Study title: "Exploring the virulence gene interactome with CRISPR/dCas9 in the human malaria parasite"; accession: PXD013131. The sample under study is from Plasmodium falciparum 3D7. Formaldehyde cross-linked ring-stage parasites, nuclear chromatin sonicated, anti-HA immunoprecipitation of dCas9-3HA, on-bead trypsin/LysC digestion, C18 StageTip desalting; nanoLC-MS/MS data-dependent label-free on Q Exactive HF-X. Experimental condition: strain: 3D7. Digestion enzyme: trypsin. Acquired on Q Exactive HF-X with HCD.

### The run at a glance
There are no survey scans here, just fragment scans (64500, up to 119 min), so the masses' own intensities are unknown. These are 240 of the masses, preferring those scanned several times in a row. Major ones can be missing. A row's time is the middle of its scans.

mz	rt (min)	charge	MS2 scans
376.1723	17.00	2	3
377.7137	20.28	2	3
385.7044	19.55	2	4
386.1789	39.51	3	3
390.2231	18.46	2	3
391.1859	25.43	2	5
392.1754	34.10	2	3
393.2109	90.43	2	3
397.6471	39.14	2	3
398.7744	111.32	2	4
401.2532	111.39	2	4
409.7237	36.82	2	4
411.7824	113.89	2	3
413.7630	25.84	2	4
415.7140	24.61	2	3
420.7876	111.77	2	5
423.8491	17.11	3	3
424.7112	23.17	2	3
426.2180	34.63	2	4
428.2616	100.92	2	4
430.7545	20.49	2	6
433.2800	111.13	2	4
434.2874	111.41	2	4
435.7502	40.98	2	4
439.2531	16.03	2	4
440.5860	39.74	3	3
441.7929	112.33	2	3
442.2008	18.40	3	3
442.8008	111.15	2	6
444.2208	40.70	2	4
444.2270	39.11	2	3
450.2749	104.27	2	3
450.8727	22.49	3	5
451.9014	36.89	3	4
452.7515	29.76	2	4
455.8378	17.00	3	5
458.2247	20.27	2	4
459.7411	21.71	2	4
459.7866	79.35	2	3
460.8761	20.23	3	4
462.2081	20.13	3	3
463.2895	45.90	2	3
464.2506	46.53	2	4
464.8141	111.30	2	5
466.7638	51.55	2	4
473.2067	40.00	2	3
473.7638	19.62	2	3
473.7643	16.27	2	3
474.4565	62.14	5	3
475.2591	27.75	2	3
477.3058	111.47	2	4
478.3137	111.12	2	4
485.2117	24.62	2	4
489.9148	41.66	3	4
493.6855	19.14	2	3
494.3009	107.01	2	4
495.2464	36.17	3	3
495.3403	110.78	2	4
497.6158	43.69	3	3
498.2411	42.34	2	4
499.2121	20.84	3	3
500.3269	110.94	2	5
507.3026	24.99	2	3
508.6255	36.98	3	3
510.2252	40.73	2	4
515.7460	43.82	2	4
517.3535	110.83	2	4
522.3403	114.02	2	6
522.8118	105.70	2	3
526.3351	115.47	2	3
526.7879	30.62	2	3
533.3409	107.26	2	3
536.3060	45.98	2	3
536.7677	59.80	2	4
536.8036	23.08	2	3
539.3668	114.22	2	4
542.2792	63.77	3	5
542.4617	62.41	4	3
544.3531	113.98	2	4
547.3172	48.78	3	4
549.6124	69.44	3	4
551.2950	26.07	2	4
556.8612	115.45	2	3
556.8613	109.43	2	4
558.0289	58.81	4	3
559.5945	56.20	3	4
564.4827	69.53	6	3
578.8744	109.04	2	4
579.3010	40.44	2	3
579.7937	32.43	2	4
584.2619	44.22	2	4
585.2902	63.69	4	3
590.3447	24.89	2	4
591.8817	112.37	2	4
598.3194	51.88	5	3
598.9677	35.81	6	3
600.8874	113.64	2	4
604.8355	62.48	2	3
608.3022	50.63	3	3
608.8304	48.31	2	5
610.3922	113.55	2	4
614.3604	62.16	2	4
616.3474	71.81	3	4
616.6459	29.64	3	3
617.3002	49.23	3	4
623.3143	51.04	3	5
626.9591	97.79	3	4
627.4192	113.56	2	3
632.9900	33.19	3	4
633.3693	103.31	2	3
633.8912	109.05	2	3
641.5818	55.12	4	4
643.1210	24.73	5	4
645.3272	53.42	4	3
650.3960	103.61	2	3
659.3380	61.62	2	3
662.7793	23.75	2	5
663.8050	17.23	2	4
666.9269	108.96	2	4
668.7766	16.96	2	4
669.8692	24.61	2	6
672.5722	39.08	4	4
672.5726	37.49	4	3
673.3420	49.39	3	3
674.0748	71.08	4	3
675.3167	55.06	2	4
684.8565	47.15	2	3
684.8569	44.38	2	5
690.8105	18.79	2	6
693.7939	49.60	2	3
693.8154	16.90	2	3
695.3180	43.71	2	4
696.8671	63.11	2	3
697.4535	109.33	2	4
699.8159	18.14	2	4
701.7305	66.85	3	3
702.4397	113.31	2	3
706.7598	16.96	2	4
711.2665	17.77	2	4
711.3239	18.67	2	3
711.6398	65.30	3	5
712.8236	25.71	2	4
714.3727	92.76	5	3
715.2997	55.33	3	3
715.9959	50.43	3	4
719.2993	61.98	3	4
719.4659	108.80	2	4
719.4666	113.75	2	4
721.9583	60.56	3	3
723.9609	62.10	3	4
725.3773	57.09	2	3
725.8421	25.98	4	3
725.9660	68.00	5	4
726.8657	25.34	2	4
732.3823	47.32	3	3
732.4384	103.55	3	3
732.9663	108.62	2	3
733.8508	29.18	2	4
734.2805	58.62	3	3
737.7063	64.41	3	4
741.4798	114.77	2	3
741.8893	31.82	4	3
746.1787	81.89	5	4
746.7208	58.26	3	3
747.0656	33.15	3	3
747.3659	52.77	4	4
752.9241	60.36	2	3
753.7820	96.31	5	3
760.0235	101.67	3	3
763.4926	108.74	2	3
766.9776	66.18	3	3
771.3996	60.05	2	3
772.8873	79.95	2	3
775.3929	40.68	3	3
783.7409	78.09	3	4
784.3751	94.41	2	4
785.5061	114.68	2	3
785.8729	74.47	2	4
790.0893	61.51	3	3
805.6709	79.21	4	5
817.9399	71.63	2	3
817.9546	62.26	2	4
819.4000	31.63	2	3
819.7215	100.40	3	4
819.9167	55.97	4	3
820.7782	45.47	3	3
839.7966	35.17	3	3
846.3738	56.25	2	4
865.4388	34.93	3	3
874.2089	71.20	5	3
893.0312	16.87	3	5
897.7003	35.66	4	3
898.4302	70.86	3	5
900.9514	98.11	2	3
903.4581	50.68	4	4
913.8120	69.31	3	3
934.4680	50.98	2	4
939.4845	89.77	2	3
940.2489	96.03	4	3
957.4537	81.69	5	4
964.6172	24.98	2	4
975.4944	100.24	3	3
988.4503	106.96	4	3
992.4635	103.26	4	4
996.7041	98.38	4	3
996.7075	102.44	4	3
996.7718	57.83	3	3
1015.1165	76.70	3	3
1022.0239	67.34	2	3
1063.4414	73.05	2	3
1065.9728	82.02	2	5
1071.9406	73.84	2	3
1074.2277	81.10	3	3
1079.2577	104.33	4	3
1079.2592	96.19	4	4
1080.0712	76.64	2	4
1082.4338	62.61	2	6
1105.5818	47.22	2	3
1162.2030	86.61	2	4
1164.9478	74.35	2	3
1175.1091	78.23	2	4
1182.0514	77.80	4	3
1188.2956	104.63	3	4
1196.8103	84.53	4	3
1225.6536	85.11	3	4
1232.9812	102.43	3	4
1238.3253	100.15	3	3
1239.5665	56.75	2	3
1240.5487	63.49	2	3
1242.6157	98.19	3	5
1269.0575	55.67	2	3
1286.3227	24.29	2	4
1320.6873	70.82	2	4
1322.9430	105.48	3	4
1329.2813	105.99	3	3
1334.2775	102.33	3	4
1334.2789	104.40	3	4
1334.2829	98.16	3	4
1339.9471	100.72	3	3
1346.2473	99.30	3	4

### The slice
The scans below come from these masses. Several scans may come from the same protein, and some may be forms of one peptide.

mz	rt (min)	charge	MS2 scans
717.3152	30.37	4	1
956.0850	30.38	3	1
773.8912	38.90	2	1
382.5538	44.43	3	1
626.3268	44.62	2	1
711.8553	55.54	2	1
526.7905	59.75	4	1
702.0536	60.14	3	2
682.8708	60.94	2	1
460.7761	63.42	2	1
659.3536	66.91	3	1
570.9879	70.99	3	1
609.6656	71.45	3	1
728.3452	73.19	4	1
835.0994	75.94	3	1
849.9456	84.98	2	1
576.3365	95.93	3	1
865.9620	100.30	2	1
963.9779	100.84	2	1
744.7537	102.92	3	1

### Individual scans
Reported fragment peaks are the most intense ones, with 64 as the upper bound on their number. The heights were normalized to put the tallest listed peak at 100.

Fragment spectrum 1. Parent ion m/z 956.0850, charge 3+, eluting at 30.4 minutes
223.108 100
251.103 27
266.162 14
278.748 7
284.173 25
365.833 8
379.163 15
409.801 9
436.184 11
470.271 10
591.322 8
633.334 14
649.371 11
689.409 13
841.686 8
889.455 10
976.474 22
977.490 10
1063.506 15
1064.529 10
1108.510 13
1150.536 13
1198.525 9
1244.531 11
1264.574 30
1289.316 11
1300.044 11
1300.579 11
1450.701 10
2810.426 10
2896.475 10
Identified fragments:
a2	223.108
b2	251.103
y2-H2O	266.162
y2	284.173
b3	379.163
b4	436.184
y4	470.271
y5	633.334
y7	889.455
y8	976.474
y9	1063.506
y19(2+)	1108.510
y10	1150.536
y22(2+)	1244.531
y11	1264.574
y23-NH3(2+)	1300.044
y13	1450.701
Putative peptide: SYQGSQDYDDKESVNSSSQQYSVHK [99%]

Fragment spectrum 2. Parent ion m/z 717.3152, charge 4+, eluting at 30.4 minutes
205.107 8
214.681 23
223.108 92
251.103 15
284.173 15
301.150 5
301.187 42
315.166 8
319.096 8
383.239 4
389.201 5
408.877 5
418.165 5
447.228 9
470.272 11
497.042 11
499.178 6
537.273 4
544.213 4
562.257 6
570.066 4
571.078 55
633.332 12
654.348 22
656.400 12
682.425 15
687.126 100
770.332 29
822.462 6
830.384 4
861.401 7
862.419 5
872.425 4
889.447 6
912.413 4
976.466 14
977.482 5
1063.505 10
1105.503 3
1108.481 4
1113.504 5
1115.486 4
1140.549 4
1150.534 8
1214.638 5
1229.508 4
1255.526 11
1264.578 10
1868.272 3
The same neutral mass as scan 1, in a different charge state and at about the same time. The peaks in common include that scan's y2, y4, y5, y7, y8, y9, y10 and y11.
Identified fragments:
a2	223.108
b2	251.103
y2	284.173
int(SVN)	301.150
y3	383.239
b4-H2O	418.165
y4	470.272
y5	633.332
y7-NH3	872.425
y7	889.447
y8	976.466
y9	1063.505
y19(2+)	1108.481
y10	1150.534
y11	1264.578
Putative peptide: SYQGSQDYDDKESVNSSSQQYSVHK [90%]

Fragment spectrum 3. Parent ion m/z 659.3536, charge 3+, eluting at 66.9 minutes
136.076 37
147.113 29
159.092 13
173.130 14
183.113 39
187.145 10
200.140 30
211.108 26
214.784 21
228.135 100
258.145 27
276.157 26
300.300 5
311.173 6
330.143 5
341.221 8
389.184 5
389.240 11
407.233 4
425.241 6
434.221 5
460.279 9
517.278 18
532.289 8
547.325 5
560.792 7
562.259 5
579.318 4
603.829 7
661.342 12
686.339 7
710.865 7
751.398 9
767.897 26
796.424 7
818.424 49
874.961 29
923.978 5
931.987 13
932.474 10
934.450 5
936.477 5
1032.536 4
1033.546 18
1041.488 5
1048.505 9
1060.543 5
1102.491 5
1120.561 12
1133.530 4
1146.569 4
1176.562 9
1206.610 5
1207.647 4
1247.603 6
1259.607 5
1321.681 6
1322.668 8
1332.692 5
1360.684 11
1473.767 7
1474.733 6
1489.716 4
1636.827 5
Identified fragments:
Imm-Y	136.076
y1	147.113
a2	200.140
b2-NH3	211.108
b2	228.135
y2-H2O	258.145
y2	276.157
b3	341.221
y3	389.240
b4-NH3	425.241
y4	460.279
y10(2+)	603.829
y11(2+)	661.342
y13(2+)	767.897
y14(2+)	818.424
y15(2+)	874.961
y16(2+)	931.987
y11	1321.681
Putative peptide: LNITNVDAYRDLQAIEK [99%]

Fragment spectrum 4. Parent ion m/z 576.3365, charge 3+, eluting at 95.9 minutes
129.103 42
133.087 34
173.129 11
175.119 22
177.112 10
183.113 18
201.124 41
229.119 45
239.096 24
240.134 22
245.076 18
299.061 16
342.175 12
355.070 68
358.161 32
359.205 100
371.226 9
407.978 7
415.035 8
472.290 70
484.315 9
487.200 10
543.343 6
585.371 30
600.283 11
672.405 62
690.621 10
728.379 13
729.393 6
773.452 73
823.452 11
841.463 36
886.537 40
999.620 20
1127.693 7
Identified fragments:
y1	175.119
a2	201.124
b2	229.119
int(DE)	245.076
y3-NH3	342.175
b3	358.161
y3	359.205
int(IEK)	371.226
y4	472.290
int(IEKI)	484.315
int(DEIE)	487.200
y5	585.371
b5	600.283
y6	672.405
b6	728.379
y7	773.452
b7-H2O	823.452
b7	841.463
y8	886.537
y9	999.620
Putative peptide: LDEIEKIITSILPSR [99%]

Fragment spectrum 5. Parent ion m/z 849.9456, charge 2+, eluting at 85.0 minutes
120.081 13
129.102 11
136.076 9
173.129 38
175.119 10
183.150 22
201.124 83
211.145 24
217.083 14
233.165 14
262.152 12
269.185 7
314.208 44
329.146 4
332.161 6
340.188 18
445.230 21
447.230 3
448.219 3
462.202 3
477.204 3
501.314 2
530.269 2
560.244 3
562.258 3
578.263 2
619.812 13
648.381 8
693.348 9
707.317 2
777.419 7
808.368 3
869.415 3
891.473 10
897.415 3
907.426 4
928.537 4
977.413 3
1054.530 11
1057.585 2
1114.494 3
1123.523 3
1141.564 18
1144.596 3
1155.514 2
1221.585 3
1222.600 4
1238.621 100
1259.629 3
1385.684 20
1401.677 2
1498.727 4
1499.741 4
Identified fragments:
Imm-F	120.081
Imm-Y	136.076
a2	173.129
y1	175.119
b2	201.124
b3	314.208
int(FPS)	332.161
y4	501.314
y10(2+)	619.812
y5	648.381
y11(2+)	693.348
y6	777.419
y7	891.473
y8	1054.530
y9	1141.564
y10-NH3	1221.585
y10	1238.621
y11	1385.684
Putative peptide: SIIFPSYNEFNLVR [99%]

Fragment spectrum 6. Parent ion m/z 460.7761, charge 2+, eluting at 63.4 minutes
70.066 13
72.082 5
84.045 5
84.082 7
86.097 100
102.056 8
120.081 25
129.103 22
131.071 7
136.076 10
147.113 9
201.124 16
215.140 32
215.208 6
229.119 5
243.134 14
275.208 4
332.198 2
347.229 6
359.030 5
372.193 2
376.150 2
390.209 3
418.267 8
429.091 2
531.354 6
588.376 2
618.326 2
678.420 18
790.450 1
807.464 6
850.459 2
Identified fragments:
Imm-E-H2O	84.045
Imm-K-NH3	84.082
Imm-L/I	86.097
Imm-E	102.056
Imm-F	120.081
y1-H2O	129.103
y1	147.113
y4-NH3(2+)	201.124
a2	215.140
b2	243.134
int(FLA)	332.198
y3	347.229
b3-H2O	372.193
y4	418.267
y5	531.354
y6	678.420
y7	807.464
Putative peptide: LEFLASLK [99%]

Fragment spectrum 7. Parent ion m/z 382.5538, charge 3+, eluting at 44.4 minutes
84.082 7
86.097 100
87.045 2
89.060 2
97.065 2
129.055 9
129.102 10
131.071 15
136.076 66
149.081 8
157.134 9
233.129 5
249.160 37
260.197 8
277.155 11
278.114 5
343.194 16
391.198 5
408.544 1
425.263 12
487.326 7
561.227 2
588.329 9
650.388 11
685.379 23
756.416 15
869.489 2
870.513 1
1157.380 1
Identified fragments:
Imm-L/I	86.097
Imm-Y	136.076
a2	249.160
b2	277.155
y5(2+)	343.194
y3	425.263
y4	588.329
y5	685.379
y6	756.416
Putative peptide: IYIAPYHLR [99%]

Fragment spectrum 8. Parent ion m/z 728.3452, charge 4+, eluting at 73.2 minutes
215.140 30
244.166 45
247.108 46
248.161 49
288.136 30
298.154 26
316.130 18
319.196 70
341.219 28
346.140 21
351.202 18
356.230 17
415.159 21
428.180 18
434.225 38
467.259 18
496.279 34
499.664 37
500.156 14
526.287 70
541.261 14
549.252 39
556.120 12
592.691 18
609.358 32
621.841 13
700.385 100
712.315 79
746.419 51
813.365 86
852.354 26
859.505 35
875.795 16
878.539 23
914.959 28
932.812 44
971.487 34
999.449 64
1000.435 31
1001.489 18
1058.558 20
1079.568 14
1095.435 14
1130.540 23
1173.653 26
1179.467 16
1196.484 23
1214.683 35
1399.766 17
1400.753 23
Identified fragments:
b2-NH3	298.154
int(NLI)	341.219
int(PESN)	428.180
y12(3+)	467.259
y4	496.279
int(PESNL)	541.261
y5	609.358
y12(2+)	700.385
y6	746.419
b7	852.354
y7	859.505
b9	1095.435
y10	1173.653
b10-NH3	1179.467
b10	1196.484
y12	1399.766
Putative peptide: WKGYSDDENTWEPESNLIHLTTFK [90%]

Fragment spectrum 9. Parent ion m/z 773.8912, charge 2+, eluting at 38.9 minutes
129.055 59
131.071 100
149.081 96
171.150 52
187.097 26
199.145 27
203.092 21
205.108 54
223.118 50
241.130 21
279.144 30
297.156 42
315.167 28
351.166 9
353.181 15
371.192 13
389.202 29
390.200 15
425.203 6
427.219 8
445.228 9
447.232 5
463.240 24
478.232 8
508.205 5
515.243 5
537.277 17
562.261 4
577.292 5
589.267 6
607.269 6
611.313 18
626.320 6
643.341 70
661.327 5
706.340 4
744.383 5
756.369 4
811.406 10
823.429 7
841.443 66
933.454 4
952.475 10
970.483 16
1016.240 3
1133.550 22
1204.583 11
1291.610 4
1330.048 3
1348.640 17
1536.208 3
Identified fragments:
a2	171.150
b2	199.145
int(VGSA)	315.167
int(PTPG)	353.181
y3	390.200
int(EPTP)	425.203
b6	577.292
y6-NH3	626.320
y6	643.341
b7	706.340
y7	744.383
y8-H2O	823.429
y8	841.443
y9-H2O	952.475
y9	970.483
y10	1133.550
y11	1204.583
y12	1291.610
y13	1348.640
Putative peptide: VVGSAYEPTPGVNEK [99%]

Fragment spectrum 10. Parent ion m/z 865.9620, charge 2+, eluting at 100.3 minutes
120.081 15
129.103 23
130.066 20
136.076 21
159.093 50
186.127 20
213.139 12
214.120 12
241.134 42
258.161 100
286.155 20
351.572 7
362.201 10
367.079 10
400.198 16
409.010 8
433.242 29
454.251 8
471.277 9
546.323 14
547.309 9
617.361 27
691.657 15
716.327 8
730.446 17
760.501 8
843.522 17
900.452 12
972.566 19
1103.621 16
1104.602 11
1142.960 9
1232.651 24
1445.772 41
Identified fragments:
y1-H2O	129.103
Imm-W	159.093
int(VGG)	214.120
a2	258.161
b2	286.155
y4	362.201
b4	400.198
y5	433.242
y6	546.323
y7	617.361
y8	730.446
y9	843.522
y10	972.566
y11	1103.621
y12	1232.651
y15	1445.772
Putative peptide: WVGGVEMELIAIATGGK [99%]

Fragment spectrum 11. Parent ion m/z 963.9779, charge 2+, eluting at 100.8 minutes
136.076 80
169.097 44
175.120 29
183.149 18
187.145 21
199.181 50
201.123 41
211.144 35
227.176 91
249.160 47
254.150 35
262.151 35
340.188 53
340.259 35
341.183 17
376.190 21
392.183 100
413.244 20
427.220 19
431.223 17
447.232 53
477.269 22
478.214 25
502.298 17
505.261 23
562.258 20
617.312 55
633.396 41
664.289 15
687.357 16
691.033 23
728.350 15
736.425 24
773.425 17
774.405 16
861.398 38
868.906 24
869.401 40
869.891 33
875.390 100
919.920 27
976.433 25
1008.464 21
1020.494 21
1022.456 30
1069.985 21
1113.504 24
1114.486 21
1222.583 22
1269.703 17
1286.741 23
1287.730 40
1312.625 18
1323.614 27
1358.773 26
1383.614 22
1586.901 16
Identified fragments:
Imm-Y	136.076
a2	249.160
b3	392.183
a4	477.269
y4	478.214
b4	505.261
y5	664.289
b7-H2O	774.405
y7	875.390
y8	1022.456
y10	1222.583
y11	1323.614
Putative peptide: YIDIVTSLFPNWKDSE [99%]

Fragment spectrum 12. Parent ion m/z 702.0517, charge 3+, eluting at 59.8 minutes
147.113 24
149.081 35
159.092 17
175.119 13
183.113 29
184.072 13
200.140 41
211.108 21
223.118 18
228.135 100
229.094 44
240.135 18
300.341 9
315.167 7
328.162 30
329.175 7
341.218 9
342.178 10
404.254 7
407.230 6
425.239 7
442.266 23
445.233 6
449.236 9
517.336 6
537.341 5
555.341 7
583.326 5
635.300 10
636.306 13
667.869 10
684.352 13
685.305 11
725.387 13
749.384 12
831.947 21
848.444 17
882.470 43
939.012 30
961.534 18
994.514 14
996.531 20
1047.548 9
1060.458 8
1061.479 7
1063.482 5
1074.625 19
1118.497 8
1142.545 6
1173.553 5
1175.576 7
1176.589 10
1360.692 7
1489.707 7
Compared with scan 3, this peptide measures about 128.09 Da heavier. Shared peaks include scan 3's b2, b3 and y1. Shifted by that mass, divided by the ion's charge: that scan's y2 to 404.254 (y3 here), y3 to 517.336 (y4 here), y10(2+) to 667.869 (y11(2+) here), y11(2+) to 725.387 (y12(2+) here), y13(2+) to 831.947 (y14(2+) here).
Identified fragments:
y1	147.113
a2	200.140
b2-NH3	211.108
b2	228.135
int(TNV)	315.167
b3	341.218
y3	404.254
b4-NH3	425.239
b4	442.266
y4	517.336
y11(2+)	667.869
y12(2+)	725.387
y14(2+)	831.947
y15(2+)	882.470
y16(2+)	939.012
Putative peptide: LNITNVDAYRDLQAIEKK [90%]

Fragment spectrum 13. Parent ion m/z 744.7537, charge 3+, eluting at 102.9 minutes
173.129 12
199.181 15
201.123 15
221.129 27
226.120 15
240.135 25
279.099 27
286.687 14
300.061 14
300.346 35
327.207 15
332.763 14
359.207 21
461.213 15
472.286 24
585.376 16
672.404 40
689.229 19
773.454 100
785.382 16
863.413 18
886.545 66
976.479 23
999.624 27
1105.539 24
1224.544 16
Compared with scan 4, the neutral mass is about 505.25 Da heavier. Shared peaks include that scan's y3, y4, y5, y6, y7, y8 and y9. Shifted by that mass: scan 4's b3 to 863.413 (b7 here), b5 to 1105.539 (b9 here).
Identified fragments:
int(SI-CO)	173.129
int(SI)	201.123
b2	279.099
y3	359.207
y4	472.286
y5	585.376
y6	672.404
y7	773.454
b7	863.413
y8	886.545
b8	976.479
y9	999.624
b9	1105.539
Putative peptide: YDVKLDEIEKIITSILPSR [99%]

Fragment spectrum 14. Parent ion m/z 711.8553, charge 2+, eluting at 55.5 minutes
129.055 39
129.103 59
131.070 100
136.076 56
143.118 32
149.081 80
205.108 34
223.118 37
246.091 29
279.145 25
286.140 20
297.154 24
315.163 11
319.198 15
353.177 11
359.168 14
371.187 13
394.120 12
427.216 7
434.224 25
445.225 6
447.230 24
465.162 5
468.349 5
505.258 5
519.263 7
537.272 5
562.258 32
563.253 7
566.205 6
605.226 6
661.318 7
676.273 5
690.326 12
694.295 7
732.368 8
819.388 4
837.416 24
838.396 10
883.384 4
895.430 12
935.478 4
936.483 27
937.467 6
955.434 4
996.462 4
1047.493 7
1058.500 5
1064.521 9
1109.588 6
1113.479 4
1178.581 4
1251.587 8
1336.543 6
Identified fragments:
y1-H2O	129.103
b2	246.091
b3	359.168
y5	505.258
y8-H2O	819.388
y8	837.416
y9	936.483
y10-NH3	1047.493
b10-H2O	1058.500
y10	1064.521
Putative peptide: MNLQVFGQTGEAK [90%]

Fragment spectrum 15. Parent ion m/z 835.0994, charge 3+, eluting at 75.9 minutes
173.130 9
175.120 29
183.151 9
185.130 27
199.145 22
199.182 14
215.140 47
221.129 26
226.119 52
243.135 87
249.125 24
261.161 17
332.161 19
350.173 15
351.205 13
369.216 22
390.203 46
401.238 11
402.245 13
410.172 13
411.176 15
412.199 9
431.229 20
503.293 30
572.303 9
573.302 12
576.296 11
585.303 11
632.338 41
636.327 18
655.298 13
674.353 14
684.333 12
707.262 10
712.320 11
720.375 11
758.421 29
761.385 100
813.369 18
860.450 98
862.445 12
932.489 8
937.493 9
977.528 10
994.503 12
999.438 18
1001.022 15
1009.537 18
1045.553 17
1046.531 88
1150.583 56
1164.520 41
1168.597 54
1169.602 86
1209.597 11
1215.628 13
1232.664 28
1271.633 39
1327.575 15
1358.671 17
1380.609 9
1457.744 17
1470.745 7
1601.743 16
Identified fragments:
y1	175.120
int(LA)	185.130
a2	215.140
int(PQ)	226.119
b2	243.135
int(FL)	261.161
b3	390.203
y3	402.245
int(PQW)	412.199
b4	503.293
y5	632.338
y10(2+)	636.327
b13-H2O(2+)	720.375
y6	761.385
y7	860.450
y17(2+)	1001.022
y8	1046.531
b11-NH3	1215.628
b11	1232.664
y10	1271.633
y11	1358.671
b13	1457.744
y13	1601.743
Putative peptide: LEFLASLKNESPQWVEETNIR [99%]

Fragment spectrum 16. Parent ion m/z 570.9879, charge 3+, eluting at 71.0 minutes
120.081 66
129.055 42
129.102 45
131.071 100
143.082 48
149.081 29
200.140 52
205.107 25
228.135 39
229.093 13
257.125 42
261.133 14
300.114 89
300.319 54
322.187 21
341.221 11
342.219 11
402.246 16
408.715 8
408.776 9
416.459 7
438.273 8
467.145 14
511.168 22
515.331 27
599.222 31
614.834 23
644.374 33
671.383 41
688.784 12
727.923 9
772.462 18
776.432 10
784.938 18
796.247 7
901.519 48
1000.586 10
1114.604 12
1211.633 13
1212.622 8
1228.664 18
Identified fragments:
b2	143.082
b3	257.125
int(NLL)	341.221
y3	402.246
y4	515.331
y10(2+)	614.834
y5	644.374
y11(2+)	671.383
y12(2+)	727.923
y6	772.462
y13-NH3(2+)	776.432
y13(2+)	784.938
y7	901.519
y8	1000.586
y9	1114.604
y10-NH3	1211.633
y10	1228.664
Putative peptide: AANLLNNVEKELLNR [99%]

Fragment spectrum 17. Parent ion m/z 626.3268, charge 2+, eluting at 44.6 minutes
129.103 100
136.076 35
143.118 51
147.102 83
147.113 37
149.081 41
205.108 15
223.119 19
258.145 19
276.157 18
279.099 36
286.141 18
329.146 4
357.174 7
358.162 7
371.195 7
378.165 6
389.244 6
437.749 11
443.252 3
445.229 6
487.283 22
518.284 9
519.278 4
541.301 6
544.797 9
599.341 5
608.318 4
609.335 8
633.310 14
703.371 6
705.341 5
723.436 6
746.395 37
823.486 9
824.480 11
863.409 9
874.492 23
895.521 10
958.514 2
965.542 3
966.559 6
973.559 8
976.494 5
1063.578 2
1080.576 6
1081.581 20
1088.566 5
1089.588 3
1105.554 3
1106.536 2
Relative to scan 13, the neutral mass is about 980.60 Da lighter. The peaks in common include that scan's b2, b7, b8 and b9.
Identified fragments:
y1-H2O	129.103
Imm-Y	136.076
y1	147.113
y2-H2O	258.145
y2	276.157
b2	279.099
int(LDE)	358.162
b3	378.165
y3	389.244
y7(2+)	437.749
y8(2+)	487.283
y4	518.284
y9(2+)	544.797
y5	633.310
y6	746.395
b7	863.409
y7	874.492
y8	973.559
b8	976.494
b9	1105.554
Putative peptide: YDVKLDEIEK [99%]

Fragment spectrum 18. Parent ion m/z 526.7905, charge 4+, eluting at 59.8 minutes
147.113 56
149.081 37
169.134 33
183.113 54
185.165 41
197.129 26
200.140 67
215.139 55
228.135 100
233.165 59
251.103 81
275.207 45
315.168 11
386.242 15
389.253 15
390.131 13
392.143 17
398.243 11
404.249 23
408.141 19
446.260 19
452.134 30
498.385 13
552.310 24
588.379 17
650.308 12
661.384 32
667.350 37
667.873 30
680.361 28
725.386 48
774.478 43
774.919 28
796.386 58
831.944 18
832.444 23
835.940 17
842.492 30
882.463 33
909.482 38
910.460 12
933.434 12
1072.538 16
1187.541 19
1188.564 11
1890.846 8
The same neutral mass as scan 12, in a different charge state and at about the same time. Shared peaks include that scan's b2, y1, y3, y11(2+), y12(2+), y14(2+) and y15(2+).
Identified fragments:
y1	147.113
a2	200.140
b2	228.135
y2	275.207
int(TNV)	315.168
y3-H2O	386.242
y3	404.249
y11(2+)	667.873
y12(2+)	725.386
y13(2+)	774.919
y14(2+)	831.944
y14(2+) M+1	832.444
y15(2+)	882.463
Putative peptide: LNITNVDAYRDLQAIEKK [99%]

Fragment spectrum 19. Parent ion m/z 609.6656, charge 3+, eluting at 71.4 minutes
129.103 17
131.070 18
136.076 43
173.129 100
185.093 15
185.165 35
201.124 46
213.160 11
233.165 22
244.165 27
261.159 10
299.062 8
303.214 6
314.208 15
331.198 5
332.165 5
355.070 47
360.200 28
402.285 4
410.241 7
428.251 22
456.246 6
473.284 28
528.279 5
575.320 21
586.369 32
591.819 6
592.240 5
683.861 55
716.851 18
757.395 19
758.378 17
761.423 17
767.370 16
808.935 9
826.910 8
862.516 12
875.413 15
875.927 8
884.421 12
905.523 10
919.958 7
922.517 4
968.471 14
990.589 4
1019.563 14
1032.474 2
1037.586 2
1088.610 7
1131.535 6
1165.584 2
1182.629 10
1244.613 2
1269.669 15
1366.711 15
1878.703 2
Relative to scan 5, the neutral mass is about 128.10 Da heavier. The peaks in common include that scan's b2 and b3. Moved by the same mass: that scan's y1 to 303.214 (y2 here), y6 to 905.523 (y7 here), y7 to 1019.563 (y8 here), y8 to 1182.629 (y9 here), y9 to 1269.669 (y10 here).
Identified fragments:
y1-H2O	129.103
Imm-Y	136.076
a2	173.129
b2	201.124
y2	303.214
b3	314.208
y3	402.285
y9(2+)	591.819
y11(2+)	683.861
y12(2+)	757.395
y7	905.523
y8	1019.563
y9	1182.629
y10	1269.669
y11	1366.711
Putative peptide: SIIFPSYNEFNLVRK [99%]

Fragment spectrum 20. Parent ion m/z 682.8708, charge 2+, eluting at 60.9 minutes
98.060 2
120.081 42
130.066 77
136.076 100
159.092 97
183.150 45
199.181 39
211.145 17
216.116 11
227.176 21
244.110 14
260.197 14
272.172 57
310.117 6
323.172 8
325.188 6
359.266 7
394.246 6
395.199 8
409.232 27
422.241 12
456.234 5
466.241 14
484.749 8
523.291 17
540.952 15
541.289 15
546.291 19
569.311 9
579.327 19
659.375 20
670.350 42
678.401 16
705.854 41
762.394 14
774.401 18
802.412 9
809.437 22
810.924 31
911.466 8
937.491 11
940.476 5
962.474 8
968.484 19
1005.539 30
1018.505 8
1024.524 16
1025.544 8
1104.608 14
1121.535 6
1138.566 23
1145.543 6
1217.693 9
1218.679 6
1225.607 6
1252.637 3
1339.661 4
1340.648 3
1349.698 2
Identified fragments:
Imm-Y	136.076
a2	199.181
b2	227.176
y3	395.199
y4	466.241
y5	579.327
y6	678.401
y7	809.437
y8	937.491
y9	1024.524
y10-NH3	1121.535
y10	1138.566
Putative peptide: LLNSQMVLAGYR [99%]

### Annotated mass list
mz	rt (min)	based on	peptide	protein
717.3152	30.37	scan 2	SYQGSQDYDDKESVNSSSQQYSVHK	Glideosome-associated protein 40, putative (Q8I3V1)
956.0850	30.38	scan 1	SYQGSQDYDDKESVNSSSQQYSVHK	Glideosome-associated protein 40, putative (Q8I3V1)
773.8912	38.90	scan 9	VVGSAYEPTPGVNEK	hydroxyacylglutathione hydrolase (C0H490)
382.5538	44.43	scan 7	IYIAPYHLR	P1/s1 nuclease, putative (Q8ILX4)
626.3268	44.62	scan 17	YDVKLDEIEK	40S ribosomal protein S15A, putative (O77395)
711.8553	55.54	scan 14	MNLQVFGQTGEAK	Protein FAM33A (O97253)
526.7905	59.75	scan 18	LNITNVDAYRDLQAIEKK	T-complex protein 1 subunit epsilon (O97282)
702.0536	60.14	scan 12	LNITNVDAYRDLQAIEKK	T-complex protein 1 subunit epsilon (O97282)
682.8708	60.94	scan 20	LLNSQMVLAGYR	P1/s1 nuclease, putative (Q8ILX4)
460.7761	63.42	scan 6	LEFLASLK	Heterochromatin protein 1 (Q8I5K4)
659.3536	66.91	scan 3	LNITNVDAYRDLQAIEK	T-complex protein 1 subunit epsilon (O97282)
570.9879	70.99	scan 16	AANLLNNVEKELLNR	Protein MAK16, putative (A0A143ZWE8)
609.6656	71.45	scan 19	SIIFPSYNEFNLVRK	tyrosine--tRNA ligase (Q8IAR7)
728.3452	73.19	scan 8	WKGYSDDENTWEPESNLIHLTTFK	Heterochromatin protein 1 (Q8I5K4)
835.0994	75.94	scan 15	LEFLASLKNESPQWVEETNIR	Heterochromatin protein 1 (Q8I5K4)
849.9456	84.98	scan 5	SIIFPSYNEFNLVR	tyrosine--tRNA ligase (Q8IAR7)
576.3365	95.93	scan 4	LDEIEKIITSILPSR	40S ribosomal protein S15A, putative (O77395)
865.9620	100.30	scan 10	WVGGVEMELIAIATGGK	T-complex protein 1 subunit epsilon (O97282)
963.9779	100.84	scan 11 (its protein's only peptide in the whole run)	YIDIVTSLFPNWKDSE	Acyl-CoA binding protein, putative (Q8IAT5) (rests on one peptide)
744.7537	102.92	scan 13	YDVKLDEIEKIITSILPSR	40S ribosomal protein S15A, putative (O77395)

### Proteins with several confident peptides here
- Scans 3, 10, 12 and 18: 3 peptides of T-complex protein 1 subunit epsilon (PF3D7_0320300, O97282). These scans cover residues 261-278 and 319-335 of its 535 residues.
- Scans 4, 13 and 17: 3 peptides of 40S ribosomal protein S15A, putative (PF3D7_0316800, O77395). These scans cover residues 79-97 of its 130 residues.
- Scans 5 and 19: 2 peptides of tyrosine--tRNA ligase (PF3D7_0807900, Q8IAR7). These scans cover residues 291-305 of its 373 residues.
- Scans 6, 8 and 15: 3 peptides of Heterochromatin protein 1 (PF3D7_1220900, Q8I5K4). These scans cover residues 29-52 and 164-184 of its 266 residues.
- Scans 7 and 20: 2 peptides of P1/s1 nuclease, putative (PF3D7_1412000, Q8ILX4). These scans cover residues 106-114 and 293-304 of its 320 residues.